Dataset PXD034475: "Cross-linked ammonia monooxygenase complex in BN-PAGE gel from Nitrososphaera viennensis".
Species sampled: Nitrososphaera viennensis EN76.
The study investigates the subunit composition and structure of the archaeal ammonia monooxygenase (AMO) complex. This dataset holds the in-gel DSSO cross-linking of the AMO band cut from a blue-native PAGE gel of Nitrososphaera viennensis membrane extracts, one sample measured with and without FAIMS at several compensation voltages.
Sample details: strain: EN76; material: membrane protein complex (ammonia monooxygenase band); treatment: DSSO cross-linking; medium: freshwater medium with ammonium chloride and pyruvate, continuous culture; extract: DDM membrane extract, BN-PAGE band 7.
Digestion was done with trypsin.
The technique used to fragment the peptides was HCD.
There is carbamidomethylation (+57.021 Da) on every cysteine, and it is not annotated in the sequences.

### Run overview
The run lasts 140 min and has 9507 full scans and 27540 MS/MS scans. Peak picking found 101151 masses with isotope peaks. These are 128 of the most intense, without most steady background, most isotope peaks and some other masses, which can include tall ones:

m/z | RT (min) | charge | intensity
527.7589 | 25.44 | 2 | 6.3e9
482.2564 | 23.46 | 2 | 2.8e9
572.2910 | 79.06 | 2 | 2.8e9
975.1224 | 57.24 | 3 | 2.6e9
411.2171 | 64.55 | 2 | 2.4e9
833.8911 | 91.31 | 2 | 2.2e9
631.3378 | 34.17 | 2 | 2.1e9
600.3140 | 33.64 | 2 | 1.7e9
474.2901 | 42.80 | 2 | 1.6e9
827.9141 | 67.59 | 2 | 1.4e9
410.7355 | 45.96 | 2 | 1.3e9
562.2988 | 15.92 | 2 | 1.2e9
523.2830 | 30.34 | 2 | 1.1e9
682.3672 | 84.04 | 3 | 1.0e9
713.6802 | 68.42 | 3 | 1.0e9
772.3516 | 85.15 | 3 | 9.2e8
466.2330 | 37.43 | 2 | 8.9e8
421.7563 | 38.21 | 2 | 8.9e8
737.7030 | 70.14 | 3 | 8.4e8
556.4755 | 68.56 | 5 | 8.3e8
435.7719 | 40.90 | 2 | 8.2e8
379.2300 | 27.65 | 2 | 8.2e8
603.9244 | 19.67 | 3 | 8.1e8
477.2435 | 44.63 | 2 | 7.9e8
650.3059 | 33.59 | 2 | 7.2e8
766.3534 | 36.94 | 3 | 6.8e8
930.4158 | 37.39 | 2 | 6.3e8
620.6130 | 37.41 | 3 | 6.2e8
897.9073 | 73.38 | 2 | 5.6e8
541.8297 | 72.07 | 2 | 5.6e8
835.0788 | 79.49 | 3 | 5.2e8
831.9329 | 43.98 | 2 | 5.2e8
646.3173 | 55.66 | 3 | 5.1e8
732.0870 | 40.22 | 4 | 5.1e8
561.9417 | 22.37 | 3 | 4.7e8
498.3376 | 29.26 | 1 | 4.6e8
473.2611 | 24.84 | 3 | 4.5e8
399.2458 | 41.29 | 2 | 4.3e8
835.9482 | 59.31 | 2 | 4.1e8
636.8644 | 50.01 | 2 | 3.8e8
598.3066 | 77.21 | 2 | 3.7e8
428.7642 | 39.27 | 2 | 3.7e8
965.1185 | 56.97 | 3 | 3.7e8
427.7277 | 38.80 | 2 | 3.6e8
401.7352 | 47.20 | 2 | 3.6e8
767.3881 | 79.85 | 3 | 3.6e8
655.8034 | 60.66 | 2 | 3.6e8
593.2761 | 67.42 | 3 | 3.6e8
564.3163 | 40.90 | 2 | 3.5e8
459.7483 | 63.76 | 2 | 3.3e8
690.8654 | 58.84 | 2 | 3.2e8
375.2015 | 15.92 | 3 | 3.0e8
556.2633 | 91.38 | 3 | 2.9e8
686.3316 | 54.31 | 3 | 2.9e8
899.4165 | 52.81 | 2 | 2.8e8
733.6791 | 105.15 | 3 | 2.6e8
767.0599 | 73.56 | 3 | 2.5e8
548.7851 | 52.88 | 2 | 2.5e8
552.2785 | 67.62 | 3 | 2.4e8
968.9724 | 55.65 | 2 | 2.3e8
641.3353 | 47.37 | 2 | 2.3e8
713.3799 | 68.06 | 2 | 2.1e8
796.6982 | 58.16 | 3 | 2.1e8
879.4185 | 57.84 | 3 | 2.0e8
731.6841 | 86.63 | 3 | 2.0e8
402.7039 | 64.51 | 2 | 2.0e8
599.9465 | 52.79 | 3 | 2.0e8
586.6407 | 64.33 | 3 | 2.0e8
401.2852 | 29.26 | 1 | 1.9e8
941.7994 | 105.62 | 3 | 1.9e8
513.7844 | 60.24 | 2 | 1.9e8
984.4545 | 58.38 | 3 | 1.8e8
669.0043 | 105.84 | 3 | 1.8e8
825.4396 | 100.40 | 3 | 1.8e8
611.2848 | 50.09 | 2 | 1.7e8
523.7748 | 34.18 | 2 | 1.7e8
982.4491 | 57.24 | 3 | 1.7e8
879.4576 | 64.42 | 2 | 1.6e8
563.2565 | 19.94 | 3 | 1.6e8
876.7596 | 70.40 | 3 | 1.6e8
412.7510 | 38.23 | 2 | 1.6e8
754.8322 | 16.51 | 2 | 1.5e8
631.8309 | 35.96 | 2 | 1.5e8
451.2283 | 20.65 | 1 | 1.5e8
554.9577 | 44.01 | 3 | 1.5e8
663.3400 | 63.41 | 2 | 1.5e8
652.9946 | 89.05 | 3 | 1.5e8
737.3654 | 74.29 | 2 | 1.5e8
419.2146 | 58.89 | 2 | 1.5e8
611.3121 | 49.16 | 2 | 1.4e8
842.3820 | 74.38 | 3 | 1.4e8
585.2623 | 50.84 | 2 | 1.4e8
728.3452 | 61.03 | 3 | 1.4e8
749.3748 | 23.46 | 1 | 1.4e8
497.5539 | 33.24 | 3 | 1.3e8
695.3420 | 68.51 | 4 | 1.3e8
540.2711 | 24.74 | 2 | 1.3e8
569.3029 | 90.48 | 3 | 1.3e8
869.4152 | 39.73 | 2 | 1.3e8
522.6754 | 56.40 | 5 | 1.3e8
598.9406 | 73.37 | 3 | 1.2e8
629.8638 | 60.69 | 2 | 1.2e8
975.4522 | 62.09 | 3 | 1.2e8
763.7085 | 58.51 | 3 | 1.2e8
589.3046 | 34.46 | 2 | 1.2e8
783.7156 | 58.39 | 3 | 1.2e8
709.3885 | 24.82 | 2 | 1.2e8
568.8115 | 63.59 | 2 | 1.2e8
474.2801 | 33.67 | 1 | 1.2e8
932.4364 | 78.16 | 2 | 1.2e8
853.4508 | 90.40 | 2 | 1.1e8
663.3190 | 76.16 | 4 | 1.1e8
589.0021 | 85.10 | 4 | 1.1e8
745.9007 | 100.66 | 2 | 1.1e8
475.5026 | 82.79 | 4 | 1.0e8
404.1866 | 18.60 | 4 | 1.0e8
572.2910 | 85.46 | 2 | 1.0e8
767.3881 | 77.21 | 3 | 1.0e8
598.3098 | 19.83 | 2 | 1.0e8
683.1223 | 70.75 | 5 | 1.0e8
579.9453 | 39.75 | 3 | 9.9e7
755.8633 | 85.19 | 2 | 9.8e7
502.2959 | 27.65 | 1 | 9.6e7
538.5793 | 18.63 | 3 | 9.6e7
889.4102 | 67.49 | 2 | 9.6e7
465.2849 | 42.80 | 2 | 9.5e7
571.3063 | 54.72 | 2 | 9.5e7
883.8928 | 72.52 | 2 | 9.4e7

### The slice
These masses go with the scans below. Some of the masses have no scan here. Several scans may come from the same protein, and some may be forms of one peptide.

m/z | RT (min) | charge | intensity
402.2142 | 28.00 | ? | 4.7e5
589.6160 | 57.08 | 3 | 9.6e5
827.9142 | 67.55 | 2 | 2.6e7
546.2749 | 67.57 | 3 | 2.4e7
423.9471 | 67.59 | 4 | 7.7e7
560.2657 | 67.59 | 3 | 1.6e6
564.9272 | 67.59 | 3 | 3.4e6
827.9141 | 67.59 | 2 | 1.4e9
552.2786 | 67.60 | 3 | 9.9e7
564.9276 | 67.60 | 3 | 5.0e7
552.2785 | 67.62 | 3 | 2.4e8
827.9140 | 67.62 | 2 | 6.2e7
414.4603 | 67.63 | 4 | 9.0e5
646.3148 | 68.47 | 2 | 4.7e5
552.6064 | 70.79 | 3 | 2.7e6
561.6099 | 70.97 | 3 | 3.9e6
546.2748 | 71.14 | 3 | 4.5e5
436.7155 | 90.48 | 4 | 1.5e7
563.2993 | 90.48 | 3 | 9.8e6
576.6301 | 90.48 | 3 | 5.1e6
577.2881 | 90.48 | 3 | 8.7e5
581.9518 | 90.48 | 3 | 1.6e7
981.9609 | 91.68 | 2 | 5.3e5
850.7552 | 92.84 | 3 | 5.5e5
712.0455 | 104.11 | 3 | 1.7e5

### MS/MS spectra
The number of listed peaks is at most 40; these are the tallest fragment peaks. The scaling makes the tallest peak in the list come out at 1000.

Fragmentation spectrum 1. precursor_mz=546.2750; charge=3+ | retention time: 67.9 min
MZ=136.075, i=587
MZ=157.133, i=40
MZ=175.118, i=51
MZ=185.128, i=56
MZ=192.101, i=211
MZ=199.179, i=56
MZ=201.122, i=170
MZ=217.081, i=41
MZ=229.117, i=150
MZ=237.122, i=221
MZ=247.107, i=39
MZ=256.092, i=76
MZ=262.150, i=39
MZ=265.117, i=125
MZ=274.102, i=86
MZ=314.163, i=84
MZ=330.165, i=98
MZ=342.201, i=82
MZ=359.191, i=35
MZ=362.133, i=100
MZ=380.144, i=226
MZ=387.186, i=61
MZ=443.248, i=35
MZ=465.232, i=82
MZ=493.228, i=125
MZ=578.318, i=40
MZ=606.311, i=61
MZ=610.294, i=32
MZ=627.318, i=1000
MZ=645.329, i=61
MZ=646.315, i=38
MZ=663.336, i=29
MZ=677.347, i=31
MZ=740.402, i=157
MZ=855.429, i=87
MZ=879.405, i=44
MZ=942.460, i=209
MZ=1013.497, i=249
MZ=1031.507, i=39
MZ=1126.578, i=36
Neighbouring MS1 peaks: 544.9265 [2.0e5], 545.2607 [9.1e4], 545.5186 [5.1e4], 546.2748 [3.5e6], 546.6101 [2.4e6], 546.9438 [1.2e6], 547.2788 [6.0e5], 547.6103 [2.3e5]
Fragment annotation: 136.075 (imm. Y), 157.133 (int. IA-CO), 175.118 (y1), 185.128 (int. IA), 201.122 (int. IS), 217.081 (int. TD), 229.117 (int. DL), 237.122 (a2), 247.107 (b2-H2O), 256.092 (int. ASD-H2O), 262.150 (y2), 265.117 (b2), 274.102 (int. ASD), 314.163 (y6-H2O^2), 330.165 (int. TDL), 342.201 (int. DLI), 362.133 (b3-H2O), 380.144 (b3), 387.186 (int. IASD), 443.248 (int. TDLI), 465.232 (a4), 493.228 (b4), 578.318 (a5), 606.311 (b5), 627.318 (y6-H2O), 645.329 (y6), 677.347 (b6), 740.402 (y7-H2O), 855.429 (y8-H2O), 879.405 (b8), 942.460 (y9-H2O), 1013.497 (y10-H2O), 1031.507 (y10), 1126.578 (y11-H2O)
Putative IDs:
  YTDLIASDIST[-18.0106]NVSR, probability 30%
  YTDLIASDIS[-18.0106]TNVSR, probability 20%
  YTDLIASD[-18.0106]ISTNVSR, probability 15%
  YTDLIAS[-18.0106]DISTNVSR, probability 15%
Localization is not certain.
Source protein: Uncharacterized protein (NVIE_016740, A0A060HS03), if the peptide is right

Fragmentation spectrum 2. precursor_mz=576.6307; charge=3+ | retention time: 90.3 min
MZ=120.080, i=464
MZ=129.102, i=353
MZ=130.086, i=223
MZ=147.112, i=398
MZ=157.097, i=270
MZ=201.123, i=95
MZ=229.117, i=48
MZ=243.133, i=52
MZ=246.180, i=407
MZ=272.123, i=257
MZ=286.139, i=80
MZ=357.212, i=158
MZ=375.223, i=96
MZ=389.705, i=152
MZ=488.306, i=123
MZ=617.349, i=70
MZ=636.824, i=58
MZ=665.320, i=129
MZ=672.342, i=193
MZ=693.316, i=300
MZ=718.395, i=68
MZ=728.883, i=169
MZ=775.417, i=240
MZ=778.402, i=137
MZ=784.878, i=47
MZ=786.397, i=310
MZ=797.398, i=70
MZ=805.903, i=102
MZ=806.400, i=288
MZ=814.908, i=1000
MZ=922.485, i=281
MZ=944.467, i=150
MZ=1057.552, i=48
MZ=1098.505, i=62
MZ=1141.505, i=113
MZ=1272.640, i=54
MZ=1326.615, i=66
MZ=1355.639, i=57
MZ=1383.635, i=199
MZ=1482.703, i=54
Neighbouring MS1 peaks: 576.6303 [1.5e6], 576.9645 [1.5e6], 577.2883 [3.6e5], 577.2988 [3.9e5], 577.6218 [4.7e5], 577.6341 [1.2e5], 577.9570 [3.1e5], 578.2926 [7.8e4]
Fragment annotation: -
Putative IDs: unassigned

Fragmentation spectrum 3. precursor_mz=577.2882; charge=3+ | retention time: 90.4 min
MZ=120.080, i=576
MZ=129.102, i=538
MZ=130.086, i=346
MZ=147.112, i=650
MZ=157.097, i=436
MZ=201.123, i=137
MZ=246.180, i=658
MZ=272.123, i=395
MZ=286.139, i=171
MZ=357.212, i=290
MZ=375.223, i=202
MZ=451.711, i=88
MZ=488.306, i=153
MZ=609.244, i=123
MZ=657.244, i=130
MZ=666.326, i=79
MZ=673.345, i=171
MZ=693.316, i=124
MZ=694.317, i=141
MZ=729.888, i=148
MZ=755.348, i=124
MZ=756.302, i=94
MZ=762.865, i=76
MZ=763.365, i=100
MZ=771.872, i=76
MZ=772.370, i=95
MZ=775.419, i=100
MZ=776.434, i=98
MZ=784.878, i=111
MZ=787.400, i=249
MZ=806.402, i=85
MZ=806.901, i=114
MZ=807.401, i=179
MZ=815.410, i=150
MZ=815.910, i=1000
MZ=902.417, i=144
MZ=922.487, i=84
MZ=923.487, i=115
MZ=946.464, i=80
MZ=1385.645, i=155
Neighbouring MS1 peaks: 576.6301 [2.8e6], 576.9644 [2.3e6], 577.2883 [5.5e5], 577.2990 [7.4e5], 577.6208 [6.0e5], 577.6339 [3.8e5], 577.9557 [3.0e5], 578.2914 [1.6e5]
Fragment annotation: -
Putative IDs: none found

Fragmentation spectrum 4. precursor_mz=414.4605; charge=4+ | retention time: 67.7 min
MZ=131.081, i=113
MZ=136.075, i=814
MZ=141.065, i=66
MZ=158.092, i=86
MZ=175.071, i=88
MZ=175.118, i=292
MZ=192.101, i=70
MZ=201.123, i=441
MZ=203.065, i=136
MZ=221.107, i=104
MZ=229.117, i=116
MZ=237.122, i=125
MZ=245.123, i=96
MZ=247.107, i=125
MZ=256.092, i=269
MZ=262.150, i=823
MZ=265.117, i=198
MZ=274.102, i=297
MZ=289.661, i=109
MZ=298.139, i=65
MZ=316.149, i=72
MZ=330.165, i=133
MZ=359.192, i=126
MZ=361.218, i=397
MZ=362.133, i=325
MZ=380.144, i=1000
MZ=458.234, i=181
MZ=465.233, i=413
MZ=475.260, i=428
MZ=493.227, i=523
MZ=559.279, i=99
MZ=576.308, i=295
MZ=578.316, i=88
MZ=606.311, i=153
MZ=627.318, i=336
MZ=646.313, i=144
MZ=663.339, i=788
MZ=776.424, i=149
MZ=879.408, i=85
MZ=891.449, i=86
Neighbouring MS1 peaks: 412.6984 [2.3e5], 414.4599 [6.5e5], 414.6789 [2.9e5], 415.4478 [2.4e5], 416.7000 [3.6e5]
Fragment annotation: 136.075 (imm. Y), 158.092 (y1-NH3), 175.071 (int. SD-CO), 175.118 (y1), 201.123 (int. IS), 203.065 (int. SD), 229.117 (int. DL), 237.122 (a2), 245.123 (y2-NH3), 247.107 (b2-H2O), 256.092 (int. ASD-H2O), 262.150 (y2), 265.117 (b2), 274.102 (int. ASD), 298.139 (int. SDI-H2O), 316.149 (int. SDI), 330.165 (int. TDL), 361.218 (y3), 362.133 (b3-H2O), 380.144 (b3), 458.234 (y4-NH3), 465.233 (a4), 475.260 (y4), 493.227 (b4), 559.279 (y5-NH3), 576.308 (y5), 578.316 (a5), 606.311 (b5), 646.313 (y6-NH3), 663.339 (y6), 776.424 (y7), 879.408 (b8), 891.449 (y8)
Putative IDs:
  YTDLIASDISTNVSR, probability 99%
Source protein: Uncharacterized protein (NVIE_016740, A0A060HS03)

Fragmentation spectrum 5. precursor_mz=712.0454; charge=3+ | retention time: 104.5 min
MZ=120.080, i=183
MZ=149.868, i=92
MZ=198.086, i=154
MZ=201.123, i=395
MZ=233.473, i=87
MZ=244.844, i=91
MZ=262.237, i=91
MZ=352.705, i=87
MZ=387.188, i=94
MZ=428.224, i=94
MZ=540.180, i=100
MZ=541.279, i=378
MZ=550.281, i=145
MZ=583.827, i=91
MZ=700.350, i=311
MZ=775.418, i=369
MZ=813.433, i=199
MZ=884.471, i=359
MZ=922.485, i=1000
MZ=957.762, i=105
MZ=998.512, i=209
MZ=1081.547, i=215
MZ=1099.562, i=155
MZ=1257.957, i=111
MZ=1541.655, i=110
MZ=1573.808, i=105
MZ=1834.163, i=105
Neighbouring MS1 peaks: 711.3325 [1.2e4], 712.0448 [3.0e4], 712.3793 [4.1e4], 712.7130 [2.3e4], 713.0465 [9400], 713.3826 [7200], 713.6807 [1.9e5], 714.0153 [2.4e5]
Fragment annotation: -
Putative IDs: none found

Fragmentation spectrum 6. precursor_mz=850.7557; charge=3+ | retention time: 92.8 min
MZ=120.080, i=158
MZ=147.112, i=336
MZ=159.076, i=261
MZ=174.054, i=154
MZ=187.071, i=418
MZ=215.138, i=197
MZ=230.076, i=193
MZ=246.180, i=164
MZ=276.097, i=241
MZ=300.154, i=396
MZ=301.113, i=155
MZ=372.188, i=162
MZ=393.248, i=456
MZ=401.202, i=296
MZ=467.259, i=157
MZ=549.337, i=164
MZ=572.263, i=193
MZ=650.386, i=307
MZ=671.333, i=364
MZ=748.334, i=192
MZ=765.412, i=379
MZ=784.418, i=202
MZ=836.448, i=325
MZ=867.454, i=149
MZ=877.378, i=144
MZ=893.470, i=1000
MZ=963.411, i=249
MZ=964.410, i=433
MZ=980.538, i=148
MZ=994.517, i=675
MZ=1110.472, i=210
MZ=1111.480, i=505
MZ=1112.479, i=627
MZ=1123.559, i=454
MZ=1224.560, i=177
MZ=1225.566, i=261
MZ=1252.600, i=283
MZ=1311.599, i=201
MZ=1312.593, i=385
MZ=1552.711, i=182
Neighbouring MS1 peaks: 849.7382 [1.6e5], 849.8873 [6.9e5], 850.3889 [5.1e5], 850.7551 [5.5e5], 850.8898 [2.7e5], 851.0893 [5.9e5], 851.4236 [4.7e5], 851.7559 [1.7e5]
Fragment annotation: 120.080 (imm. F), 147.112 (y1), 159.076 (a2), 187.071 (b2), 215.138 (int. IT), 230.076 (int. ND), 246.180 (y2), 300.154 (b3), 301.113 (int. NDA), 393.248 (y3), 401.202 (b4), 549.337 (y5), 572.263 (b7), 650.386 (y6), 671.333 (b8), 765.412 (y7), 784.418 (b9), 836.448 (y8), 867.454 (b10-H2O), 893.470 (y9), 980.538 (b11-H2O), 994.517 (y10), 1123.559 (y11), 1252.600 (y12), 1552.711 (y15)
Putative IDs:
  DAITGGGVLTINDAEETGADTGVFVK, probability 99%
Source protein: Uncharacterized protein (NVIE_016740, A0A060HS03)

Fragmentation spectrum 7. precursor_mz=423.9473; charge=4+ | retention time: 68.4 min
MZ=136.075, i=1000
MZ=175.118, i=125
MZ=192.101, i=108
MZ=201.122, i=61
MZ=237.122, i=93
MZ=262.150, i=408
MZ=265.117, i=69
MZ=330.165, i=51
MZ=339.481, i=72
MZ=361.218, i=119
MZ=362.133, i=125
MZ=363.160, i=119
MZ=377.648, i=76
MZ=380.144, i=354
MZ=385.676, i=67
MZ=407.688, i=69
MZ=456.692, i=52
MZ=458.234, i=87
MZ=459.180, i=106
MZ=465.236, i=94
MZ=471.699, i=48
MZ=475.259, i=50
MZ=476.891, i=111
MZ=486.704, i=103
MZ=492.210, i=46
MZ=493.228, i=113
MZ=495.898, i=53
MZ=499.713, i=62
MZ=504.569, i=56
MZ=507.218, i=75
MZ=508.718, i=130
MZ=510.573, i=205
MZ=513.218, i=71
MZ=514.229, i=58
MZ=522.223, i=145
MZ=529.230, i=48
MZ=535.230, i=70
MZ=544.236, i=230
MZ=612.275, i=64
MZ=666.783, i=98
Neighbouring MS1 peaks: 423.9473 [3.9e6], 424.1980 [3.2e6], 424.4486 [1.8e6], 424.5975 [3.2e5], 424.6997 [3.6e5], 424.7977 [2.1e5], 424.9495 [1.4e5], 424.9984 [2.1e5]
Relative to scan 4, this peptide measures about 37.95 Da heavier. Shared peaks include scan 4's b2, b3, b4, y1, y2, y3 and y4.
Fragment annotation: 136.075 (imm. Y), 175.118 (y1), 201.122 (int. IS), 237.122 (a2), 262.150 (y2), 265.117 (b2), 330.165 (int. TDL), 361.218 (y3), 362.133 (b3-H2O), 380.144 (b3), 456.692 (y8-NH3^2), 458.234 (y4-NH3), 465.236 (a4), 475.259 (y4), 493.228 (b4), 499.713 (y9-H2O^2), 508.718 (y9^2), 535.230 (y10-H2O^2), 544.236 (y10^2)
Putative IDs:
  YTDLIASDISTNVSR + a calcium ion in place of two protons (+37.947 Da) (site open), probability 90%
Source protein: Uncharacterized protein (NVIE_016740, A0A060HS03)

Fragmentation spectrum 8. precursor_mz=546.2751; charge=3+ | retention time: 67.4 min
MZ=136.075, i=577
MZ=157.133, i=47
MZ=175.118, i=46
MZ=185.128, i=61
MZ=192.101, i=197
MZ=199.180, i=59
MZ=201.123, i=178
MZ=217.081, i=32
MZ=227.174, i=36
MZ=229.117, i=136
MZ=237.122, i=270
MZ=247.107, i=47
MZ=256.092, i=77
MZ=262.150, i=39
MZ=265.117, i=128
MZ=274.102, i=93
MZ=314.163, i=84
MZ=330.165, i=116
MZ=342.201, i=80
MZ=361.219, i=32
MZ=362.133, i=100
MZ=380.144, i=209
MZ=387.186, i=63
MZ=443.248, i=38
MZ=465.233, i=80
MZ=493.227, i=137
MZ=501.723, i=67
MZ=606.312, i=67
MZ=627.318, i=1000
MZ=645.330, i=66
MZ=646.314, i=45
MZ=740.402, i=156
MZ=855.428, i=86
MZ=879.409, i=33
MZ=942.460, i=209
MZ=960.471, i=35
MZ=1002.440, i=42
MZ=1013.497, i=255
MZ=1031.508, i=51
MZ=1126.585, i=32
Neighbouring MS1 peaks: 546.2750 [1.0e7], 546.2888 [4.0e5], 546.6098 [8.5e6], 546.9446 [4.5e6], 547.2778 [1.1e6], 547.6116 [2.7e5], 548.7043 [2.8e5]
Fragment annotation: 136.075 (imm. Y), 157.133 (int. IA-CO), 175.118 (y1), 185.128 (int. IA), 199.180 (int. LI-CO), 201.123 (int. IS), 217.081 (int. TD), 227.174 (int. LI), 229.117 (int. DL), 237.122 (a2), 247.107 (b2-H2O), 256.092 (int. ASD-H2O), 262.150 (y2), 265.117 (b2), 274.102 (int. ASD), 314.163 (y6-H2O^2), 330.165 (int. TDL), 342.201 (int. DLI), 361.219 (y3), 362.133 (b3-H2O), 380.144 (b3), 387.186 (int. IASD), 443.248 (int. TDLI), 465.233 (a4), 493.227 (b4), 606.312 (b5), 627.318 (y6-H2O), 645.330 (y6), 740.402 (y7-H2O), 855.428 (y8-H2O), 879.409 (b8), 942.460 (y9-H2O), 960.471 (y9), 1013.497 (y10-H2O), 1031.508 (y10), 1126.585 (y11-H2O)
Putative IDs:
  YTDLIASDIST[-18.0106]NVSR, probability 50%
  YTDLIASDIS[-18.0106]TNVSR, probability 35%
Localization is not certain.
Source protein: Uncharacterized protein (NVIE_016740, A0A060HS03)

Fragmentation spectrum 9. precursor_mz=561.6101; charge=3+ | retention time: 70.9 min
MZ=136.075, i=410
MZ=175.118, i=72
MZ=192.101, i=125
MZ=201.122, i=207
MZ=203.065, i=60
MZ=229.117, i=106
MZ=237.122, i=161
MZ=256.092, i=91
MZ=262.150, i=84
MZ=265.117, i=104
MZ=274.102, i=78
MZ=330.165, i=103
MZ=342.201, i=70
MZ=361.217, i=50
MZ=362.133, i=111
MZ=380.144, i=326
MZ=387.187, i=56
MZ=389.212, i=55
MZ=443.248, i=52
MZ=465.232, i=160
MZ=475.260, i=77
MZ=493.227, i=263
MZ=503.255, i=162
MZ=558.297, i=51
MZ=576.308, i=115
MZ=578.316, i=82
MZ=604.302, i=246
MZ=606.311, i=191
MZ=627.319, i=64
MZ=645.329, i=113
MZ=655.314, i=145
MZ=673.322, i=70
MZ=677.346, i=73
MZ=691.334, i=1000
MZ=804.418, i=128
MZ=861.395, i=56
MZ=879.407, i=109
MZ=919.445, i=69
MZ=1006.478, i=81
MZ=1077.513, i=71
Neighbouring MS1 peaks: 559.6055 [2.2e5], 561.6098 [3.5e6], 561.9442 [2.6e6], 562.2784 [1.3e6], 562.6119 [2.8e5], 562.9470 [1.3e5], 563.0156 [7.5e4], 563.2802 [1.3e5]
Against scan 4, this peptide measures about 28.00 Da heavier. Shared peaks include that scan's b4, b5, b8, y1, y2, y3, y4 and y5. Moved by the same mass: that scan's y6 to 691.334, y7 to 804.418, y8 to 919.445.
Fragment annotation: 136.075 (imm. Y), 175.118 (y1), 201.122 (int. DL-CO), 203.065 (int. SD), 229.117 (int. DL), 237.122 (a2), 256.092 (int. ASD-H2O), 262.150 (y2), 265.117 (b2), 274.102 (int. ASD), 330.165 (int. TDL), 342.201 (int. DLI), 361.217 (y3), 362.133 (b3-H2O), 380.144 (b3), 387.187 (int. IASD), 443.248 (int. TDLI), 465.232 (a4), 475.260 (y4), 493.227 (b4), 558.297 (y5-H2O), 576.308 (y5), 578.316 (a5), 606.311 (b5), 673.322 (y6-H2O), 677.346 (b6), 691.334 (y6), 804.418 (y7), 861.395 (b8-H2O), 879.407 (b8), 919.445 (y8), 1006.478 (y9), 1077.513 (y10)
Putative IDs:
  YTDLIASDIS[+27.9949]TNVSR, probability 55%
  YTDLIASDIST[+27.9949]NVSR, probability 25%
Localization is not certain.
Source protein: Uncharacterized protein (NVIE_016740, A0A060HS03), if the peptide is right

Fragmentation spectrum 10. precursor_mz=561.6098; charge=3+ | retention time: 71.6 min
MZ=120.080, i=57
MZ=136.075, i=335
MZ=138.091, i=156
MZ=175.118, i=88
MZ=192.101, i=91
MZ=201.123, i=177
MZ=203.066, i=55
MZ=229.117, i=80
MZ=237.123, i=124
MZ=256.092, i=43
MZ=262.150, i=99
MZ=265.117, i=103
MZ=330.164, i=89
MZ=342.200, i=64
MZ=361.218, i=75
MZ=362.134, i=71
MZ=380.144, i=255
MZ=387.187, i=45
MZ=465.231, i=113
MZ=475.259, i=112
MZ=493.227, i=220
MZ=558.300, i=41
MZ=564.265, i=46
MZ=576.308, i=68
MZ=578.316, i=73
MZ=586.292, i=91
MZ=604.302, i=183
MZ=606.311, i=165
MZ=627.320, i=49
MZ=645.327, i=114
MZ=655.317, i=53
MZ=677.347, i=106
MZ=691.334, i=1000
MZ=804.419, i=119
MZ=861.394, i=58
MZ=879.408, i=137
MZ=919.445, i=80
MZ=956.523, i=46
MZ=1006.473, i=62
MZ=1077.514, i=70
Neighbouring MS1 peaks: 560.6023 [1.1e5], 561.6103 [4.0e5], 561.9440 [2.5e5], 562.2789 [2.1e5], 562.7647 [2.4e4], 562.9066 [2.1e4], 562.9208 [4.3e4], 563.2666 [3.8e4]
Compared with scan 4, this peptide measures about 27.99 Da heavier. The peaks in common include that scan's b3, b4, b5, b8, y1, y2, y3 and y4. Moved by the same mass: scan 4's y5 to 604.302, y6 to 691.334, y7 to 804.419, y8 to 919.445.
Fragment annotation: 136.075 (imm. Y), 175.118 (y1), 201.123 (int. IS), 203.066 (int. SD), 229.117 (int. DL), 237.123 (a2), 262.150 (y2), 265.117 (b2), 330.164 (int. TDL), 342.200 (int. DLI), 361.218 (y3), 362.134 (b3-H2O), 380.144 (b3), 387.187 (int. IASD), 465.231 (a4), 475.259 (y4), 493.227 (b4), 578.316 (a5), 586.292 (y5-H2O), 604.302 (y5), 606.311 (b5), 677.347 (b6), 691.334 (y6), 804.419 (y7), 861.394 (b8-H2O), 879.408 (b8), 919.445 (y8), 1006.473 (y9), 1077.514 (y10)
Putative IDs:
  YTDLIASDIST[+27.9949]NVSR, probability 55%
  YTDLIASDIS[+27.9949]TNVSR, probability 35%
Localization is not certain.
Source protein: Uncharacterized protein (NVIE_016740, A0A060HS03)

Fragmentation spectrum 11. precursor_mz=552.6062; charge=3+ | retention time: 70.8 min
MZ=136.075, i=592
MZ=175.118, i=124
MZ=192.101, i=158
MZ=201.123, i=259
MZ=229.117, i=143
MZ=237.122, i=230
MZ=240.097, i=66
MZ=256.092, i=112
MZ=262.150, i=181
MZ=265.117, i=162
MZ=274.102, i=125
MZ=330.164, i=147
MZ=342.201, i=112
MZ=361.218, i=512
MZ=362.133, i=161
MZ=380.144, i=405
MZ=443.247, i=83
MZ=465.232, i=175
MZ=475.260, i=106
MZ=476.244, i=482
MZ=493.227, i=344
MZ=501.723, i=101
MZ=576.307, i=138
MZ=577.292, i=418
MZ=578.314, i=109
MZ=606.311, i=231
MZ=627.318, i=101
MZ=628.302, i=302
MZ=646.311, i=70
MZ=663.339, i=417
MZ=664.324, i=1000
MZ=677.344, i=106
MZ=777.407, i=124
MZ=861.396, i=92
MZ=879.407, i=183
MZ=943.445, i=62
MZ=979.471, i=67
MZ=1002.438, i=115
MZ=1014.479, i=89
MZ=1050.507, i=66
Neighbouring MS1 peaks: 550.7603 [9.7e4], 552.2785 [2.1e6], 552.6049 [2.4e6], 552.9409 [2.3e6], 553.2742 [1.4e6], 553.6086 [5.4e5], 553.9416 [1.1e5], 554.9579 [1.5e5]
Relative to scan 4, this peptide measures about 0.98 Da heavier. Shared peaks include that scan's b2, b3, b4, b5, b8, y1, y2 and y3. Moved by the same mass: scan 4's y4 to 476.244, y5 to 577.292, y6 to 664.324, y7 to 777.407.
Fragment annotation: 136.075 (imm. Y), 175.118 (y1), 201.123 (int. IS), 229.117 (int. DL), 237.122 (a2), 256.092 (int. ASD-H2O), 262.150 (y2), 265.117 (b2), 274.102 (int. ASD), 330.164 (int. TDL), 342.201 (int. DLI), 361.218 (y3), 362.133 (b3-H2O), 380.144 (b3), 443.247 (int. TDLI), 465.232 (a4), 476.244 (y4), 493.227 (b4), 577.292 (y5), 578.314 (a5), 606.311 (b5), 646.311 (y6-H2O), 664.324 (y6), 677.344 (b6), 777.407 (y7), 861.396 (b8-H2O), 879.407 (b8), 979.471 (y9), 1050.507 (y10)
Putative IDs:
  YTDLIASDISTN[+0.9840]VSR, probability 98%
Source protein: Uncharacterized protein (NVIE_016740, A0A060HS03)

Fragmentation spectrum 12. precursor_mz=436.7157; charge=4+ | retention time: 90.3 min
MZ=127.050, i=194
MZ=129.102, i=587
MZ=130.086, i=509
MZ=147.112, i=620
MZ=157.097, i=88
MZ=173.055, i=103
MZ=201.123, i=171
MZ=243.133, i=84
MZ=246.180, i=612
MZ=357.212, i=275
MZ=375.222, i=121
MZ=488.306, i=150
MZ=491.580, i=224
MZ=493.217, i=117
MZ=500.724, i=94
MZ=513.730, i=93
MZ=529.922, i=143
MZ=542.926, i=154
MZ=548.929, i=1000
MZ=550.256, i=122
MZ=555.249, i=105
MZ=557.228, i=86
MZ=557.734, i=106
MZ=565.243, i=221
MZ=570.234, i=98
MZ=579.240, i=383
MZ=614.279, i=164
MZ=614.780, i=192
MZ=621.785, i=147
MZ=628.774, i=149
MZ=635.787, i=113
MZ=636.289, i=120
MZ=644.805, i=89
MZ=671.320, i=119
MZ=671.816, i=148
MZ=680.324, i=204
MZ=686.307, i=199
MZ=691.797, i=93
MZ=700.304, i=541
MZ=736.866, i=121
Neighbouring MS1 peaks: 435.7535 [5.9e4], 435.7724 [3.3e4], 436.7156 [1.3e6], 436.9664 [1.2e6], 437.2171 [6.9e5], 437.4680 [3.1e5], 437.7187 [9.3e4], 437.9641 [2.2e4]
Fragment annotation: 129.102 (a2), 130.086 (y1-NH3), 147.112 (y1), 157.097 (b2), 173.055 (int. GD), 243.133 (int. IE), 246.180 (y2), 357.212 (y3-H2O), 375.222 (y3), 488.306 (y4), 636.289 (y11-NH3^2), 644.805 (y11^2), 671.320 (y12-H2O^2), 671.816 (y12-NH3^2), 680.324 (y12^2), 736.866 (y13^2)
Putative IDs:
  VGDLANTIFGTEIEVK with a calcium ion in place of two protons (+37.947 Da); the site is not settled, probability 90%
Source protein: Uncharacterized protein (NVIE_016740, A0A060HS03)

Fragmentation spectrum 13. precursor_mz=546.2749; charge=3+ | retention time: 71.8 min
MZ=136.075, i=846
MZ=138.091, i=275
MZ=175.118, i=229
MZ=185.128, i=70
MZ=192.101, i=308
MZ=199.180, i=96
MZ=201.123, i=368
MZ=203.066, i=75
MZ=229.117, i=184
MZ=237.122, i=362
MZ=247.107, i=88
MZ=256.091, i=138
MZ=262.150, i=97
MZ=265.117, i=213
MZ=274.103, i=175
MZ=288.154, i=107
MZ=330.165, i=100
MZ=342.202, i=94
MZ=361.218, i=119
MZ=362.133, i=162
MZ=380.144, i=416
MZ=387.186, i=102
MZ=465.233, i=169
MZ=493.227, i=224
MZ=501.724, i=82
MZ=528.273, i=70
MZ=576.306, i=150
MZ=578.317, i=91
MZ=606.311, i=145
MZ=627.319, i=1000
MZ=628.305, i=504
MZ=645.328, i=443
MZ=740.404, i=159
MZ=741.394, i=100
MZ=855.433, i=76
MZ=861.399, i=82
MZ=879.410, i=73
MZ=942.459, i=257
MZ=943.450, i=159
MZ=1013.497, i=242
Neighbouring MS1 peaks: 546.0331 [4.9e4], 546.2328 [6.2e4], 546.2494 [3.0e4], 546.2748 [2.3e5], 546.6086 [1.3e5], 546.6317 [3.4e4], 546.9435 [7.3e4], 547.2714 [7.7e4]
Relative to scan 4, this peptide measures about 18.01 Da lighter. Recurring here: that scan's b3, b4, b5, b8, y1, y2, y3 and y5. Shifted by that mass: scan 4's y6 to 645.328.
Fragment annotation: 136.075 (imm. Y), 175.118 (y1), 185.128 (int. IA), 201.123 (int. DL-CO), 203.066 (int. SD), 229.117 (int. DL), 237.122 (a2), 247.107 (b2-H2O), 256.091 (int. ASD-H2O), 262.150 (y2), 265.117 (b2), 274.103 (int. ASD), 330.165 (int. TDL), 342.202 (int. DLI), 361.218 (y3), 362.133 (b3-H2O), 380.144 (b3), 387.186 (int. IASD), 465.233 (a4), 493.227 (b4), 576.306 (y5), 578.317 (a5), 606.311 (b5), 627.319 (y6-H2O), 628.305 (y6-NH3), 645.328 (y6), 740.404 (y7-H2O), 855.433 (y8-H2O), 861.399 (b8-H2O), 879.410 (b8), 942.459 (y9-H2O), 943.450 (y9-NH3), 1013.497 (y10-H2O)
Putative IDs:
  YTDLIASDIS[-18.0106]TNVSR, probability 85%
Source protein: Uncharacterized protein (NVIE_016740, A0A060HS03)

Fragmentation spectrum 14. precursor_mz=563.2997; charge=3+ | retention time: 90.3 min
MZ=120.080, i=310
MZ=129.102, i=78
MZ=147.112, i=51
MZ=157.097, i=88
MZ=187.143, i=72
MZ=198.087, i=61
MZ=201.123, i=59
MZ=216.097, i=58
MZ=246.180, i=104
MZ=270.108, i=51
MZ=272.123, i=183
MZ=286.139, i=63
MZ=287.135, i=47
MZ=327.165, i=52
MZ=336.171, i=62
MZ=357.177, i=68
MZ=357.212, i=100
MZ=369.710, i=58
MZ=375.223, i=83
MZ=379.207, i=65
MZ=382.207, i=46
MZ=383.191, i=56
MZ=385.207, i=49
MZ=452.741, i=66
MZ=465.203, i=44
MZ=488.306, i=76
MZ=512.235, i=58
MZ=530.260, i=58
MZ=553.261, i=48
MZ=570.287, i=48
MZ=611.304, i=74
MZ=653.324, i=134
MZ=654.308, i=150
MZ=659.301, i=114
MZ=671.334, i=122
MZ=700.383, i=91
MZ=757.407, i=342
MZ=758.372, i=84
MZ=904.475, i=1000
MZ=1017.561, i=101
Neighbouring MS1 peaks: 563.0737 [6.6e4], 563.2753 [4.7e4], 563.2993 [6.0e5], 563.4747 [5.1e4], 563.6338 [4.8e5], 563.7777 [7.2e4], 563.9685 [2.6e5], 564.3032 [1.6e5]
Compared with scan 12, the neutral mass is about 55.96 Da lighter. The peaks in common include that scan's b2, y1, y2, y3 and y4.
Fragment annotation: 120.080 (imm. F), 129.102 (a2), 147.112 (y1), 157.097 (b2), 198.087 (int. NT-H2O), 216.097 (int. NT), 246.180 (y2), 270.108 (int. GT[-18.0106]E), 272.123 (b3), 286.139 (int. GDL), 287.135 (int. ANT), 357.177 (int. GDLA), 357.212 (y3-H2O), 375.223 (y3), 379.207 (y7^2), 383.191 (int. GT[-18.0106]EI), 385.207 (b4), 452.741 (y8^2), 488.306 (y4), 553.261 (b6-NH3), 570.287 (b6), 653.324 (b7-H2O), 654.308 (b7-NH3), 671.334 (b7), 700.383 (y6), 757.407 (y7), 904.475 (y8), 1017.561 (y9)
Putative IDs:
  VGDLANTIFGT[-18.0106]EIEVK, probability 55%
  VGDLANTIFGTE[-18.0106]IEVK, probability 35%
Localization is not certain.
Source protein: Uncharacterized protein (NVIE_016740, A0A060HS03)

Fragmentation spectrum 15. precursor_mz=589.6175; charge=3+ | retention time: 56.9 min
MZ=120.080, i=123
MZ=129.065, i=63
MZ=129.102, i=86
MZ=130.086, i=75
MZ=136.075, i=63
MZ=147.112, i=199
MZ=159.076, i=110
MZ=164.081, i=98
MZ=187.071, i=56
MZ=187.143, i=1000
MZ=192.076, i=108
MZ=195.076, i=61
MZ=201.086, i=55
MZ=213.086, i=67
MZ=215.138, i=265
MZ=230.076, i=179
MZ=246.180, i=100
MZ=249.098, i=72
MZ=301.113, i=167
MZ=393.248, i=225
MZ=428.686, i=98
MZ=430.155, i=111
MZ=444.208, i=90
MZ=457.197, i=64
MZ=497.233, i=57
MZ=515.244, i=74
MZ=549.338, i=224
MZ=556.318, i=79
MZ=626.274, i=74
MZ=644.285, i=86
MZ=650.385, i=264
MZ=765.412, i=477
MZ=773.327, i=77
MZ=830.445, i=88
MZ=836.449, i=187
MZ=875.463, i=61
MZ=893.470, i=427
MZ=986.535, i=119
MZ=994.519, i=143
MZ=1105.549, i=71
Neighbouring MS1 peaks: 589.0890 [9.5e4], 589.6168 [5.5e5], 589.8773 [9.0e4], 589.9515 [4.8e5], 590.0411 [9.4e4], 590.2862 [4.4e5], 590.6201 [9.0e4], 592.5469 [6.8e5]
Relative to scan 6, the neutral mass is about 783.41 Da lighter. The peaks in common include scan 6's y2, y3, y5, y6, y7, y8, y9 and y10.
Fragment annotation: 120.080 (imm. F), 129.065 (int. GA), 129.102 (y1-H2O), 130.086 (y1-NH3), 147.112 (y1), 159.076 (int. TG), 187.071 (int. DA), 187.143 (a2), 201.086 (int. AE), 215.138 (b2), 230.076 (int. ND), 246.180 (y2), 301.113 (int. NDA), 393.248 (y3), 430.155 (int. NDAE), 444.208 (b4), 497.233 (b5-H2O), 515.244 (b5), 549.338 (y5), 626.274 (b6-H2O), 644.285 (b6), 650.385 (y6), 765.412 (y7), 773.327 (b7), 836.449 (y8), 875.463 (y9-H2O), 893.470 (y9), 994.519 (y10), 1105.549 (y11-H2O)
Putative IDs:
  TINDAEETGADTGVFVK, probability 99%
Source protein: Uncharacterized protein (NVIE_016740, A0A060HS03)

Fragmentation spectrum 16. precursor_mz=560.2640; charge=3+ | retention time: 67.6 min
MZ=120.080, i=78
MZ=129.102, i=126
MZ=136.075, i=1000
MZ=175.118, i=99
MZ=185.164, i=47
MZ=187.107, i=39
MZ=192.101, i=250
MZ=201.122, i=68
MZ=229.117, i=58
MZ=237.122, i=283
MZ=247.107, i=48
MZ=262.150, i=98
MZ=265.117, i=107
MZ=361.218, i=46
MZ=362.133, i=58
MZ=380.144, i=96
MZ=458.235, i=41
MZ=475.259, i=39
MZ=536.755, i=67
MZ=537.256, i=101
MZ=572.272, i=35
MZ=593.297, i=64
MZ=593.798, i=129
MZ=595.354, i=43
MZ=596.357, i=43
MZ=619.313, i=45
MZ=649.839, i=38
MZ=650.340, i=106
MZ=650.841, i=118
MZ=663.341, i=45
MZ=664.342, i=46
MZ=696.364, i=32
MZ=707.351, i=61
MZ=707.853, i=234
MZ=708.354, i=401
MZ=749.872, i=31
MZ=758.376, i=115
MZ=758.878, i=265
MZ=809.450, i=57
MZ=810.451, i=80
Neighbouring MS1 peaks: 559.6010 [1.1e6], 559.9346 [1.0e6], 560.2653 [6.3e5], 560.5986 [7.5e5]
Compared with scan 4, this peptide measures about 23.96 Da heavier. The peaks in common include scan 4's b2, b3, y1, y2, y3, y4 and y6.
Fragment annotation: 136.075 (imm. Y), 175.118 (y1), 187.107 (int. VS), 201.122 (int. IS), 229.117 (int. DL), 237.122 (a2), 247.107 (b2-H2O), 262.150 (y2), 265.117 (b2), 361.218 (y3), 362.133 (b3-H2O), 380.144 (b3), 458.235 (y4-NH3), 475.259 (y4), 663.341 (y6)
Putative IDs:
  YTDLIASDISTNVSR with an aluminium ion in place of three protons (+23.958 Da) (unlocalised), probability 90%
Source protein: Uncharacterized protein (NVIE_016740, A0A060HS03)

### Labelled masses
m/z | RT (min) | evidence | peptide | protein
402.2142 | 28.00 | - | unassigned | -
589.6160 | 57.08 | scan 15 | TINDAEETGADTGVFVK | Uncharacterized protein (A0A060HS03)
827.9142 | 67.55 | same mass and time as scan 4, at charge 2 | YTDLIASDISTNVSR | Uncharacterized protein (A0A060HS03)
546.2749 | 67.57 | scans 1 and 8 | YTDLIASDIST[-18.0106]NVSR (site uncertain) | Uncharacterized protein (A0A060HS03)
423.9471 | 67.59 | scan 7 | YTDLIASDISTNVSR, carrying a calcium ion in place of two protons (+37.947 Da) at an undetermined site | Uncharacterized protein (A0A060HS03)
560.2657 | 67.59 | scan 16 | YTDLIASDISTNVSR with an aluminium ion in place of three protons (+23.958 Da) (unlocalised) | Uncharacterized protein (A0A060HS03)
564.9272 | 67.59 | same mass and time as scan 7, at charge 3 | YTDLIASDISTNVSR with a calcium ion in place of two protons (+37.947 Da); the site is not settled | Uncharacterized protein (A0A060HS03)
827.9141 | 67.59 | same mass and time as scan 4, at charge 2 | YTDLIASDISTNVSR | Uncharacterized protein (A0A060HS03)
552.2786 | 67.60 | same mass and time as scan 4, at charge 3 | YTDLIASDISTNVSR | Uncharacterized protein (A0A060HS03)
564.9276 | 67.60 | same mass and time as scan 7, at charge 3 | YTDLIASDISTNVSR + a calcium ion in place of two protons (+37.947 Da) (site open) | Uncharacterized protein (A0A060HS03)
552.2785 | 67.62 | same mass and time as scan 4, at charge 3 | YTDLIASDISTNVSR | Uncharacterized protein (A0A060HS03)
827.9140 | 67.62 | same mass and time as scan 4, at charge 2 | YTDLIASDISTNVSR | Uncharacterized protein (A0A060HS03)
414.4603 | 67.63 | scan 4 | YTDLIASDISTNVSR | Uncharacterized protein (A0A060HS03)
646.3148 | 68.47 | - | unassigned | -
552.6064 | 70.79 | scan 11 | YTDLIASDISTN[+0.9840]VSR | Uncharacterized protein (A0A060HS03)
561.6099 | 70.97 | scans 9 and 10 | YTDLIASDIS[+27.9949]TNVSR (uncertain) | Uncharacterized protein (A0A060HS03), if the peptide is right
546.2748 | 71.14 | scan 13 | YTDLIASDIS[-18.0106]TNVSR | Uncharacterized protein (A0A060HS03)
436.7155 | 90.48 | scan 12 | VGDLANTIFGTEIEVK with a calcium ion in place of two protons (+37.947 Da); the site is not settled | Uncharacterized protein (A0A060HS03)
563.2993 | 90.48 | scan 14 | VGDLANTIFGT[-18.0106]EIEVK (site uncertain) | Uncharacterized protein (A0A060HS03)
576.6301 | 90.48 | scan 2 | unassigned | -
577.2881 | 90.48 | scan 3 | unassigned | -
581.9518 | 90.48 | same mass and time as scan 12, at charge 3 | VGDLANTIFGTEIEVK, carrying a calcium ion in place of two protons (+37.947 Da) at an undetermined site | Uncharacterized protein (A0A060HS03)
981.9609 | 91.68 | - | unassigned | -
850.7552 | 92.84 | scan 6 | DAITGGGVLTINDAEETGADTGVFVK | Uncharacterized protein (A0A060HS03)
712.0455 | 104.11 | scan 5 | unassigned | -

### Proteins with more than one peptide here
- Scans 4, 6, 7, 8, 10, 11, 12, 13, 14, 15 and 16: 4 peptides of Uncharacterized protein (NVIE_016740, A0A060HS03). These scans cover residues 758-783 and 793-823 of its 1202 residues. Scans 1 and 9 may belong here too.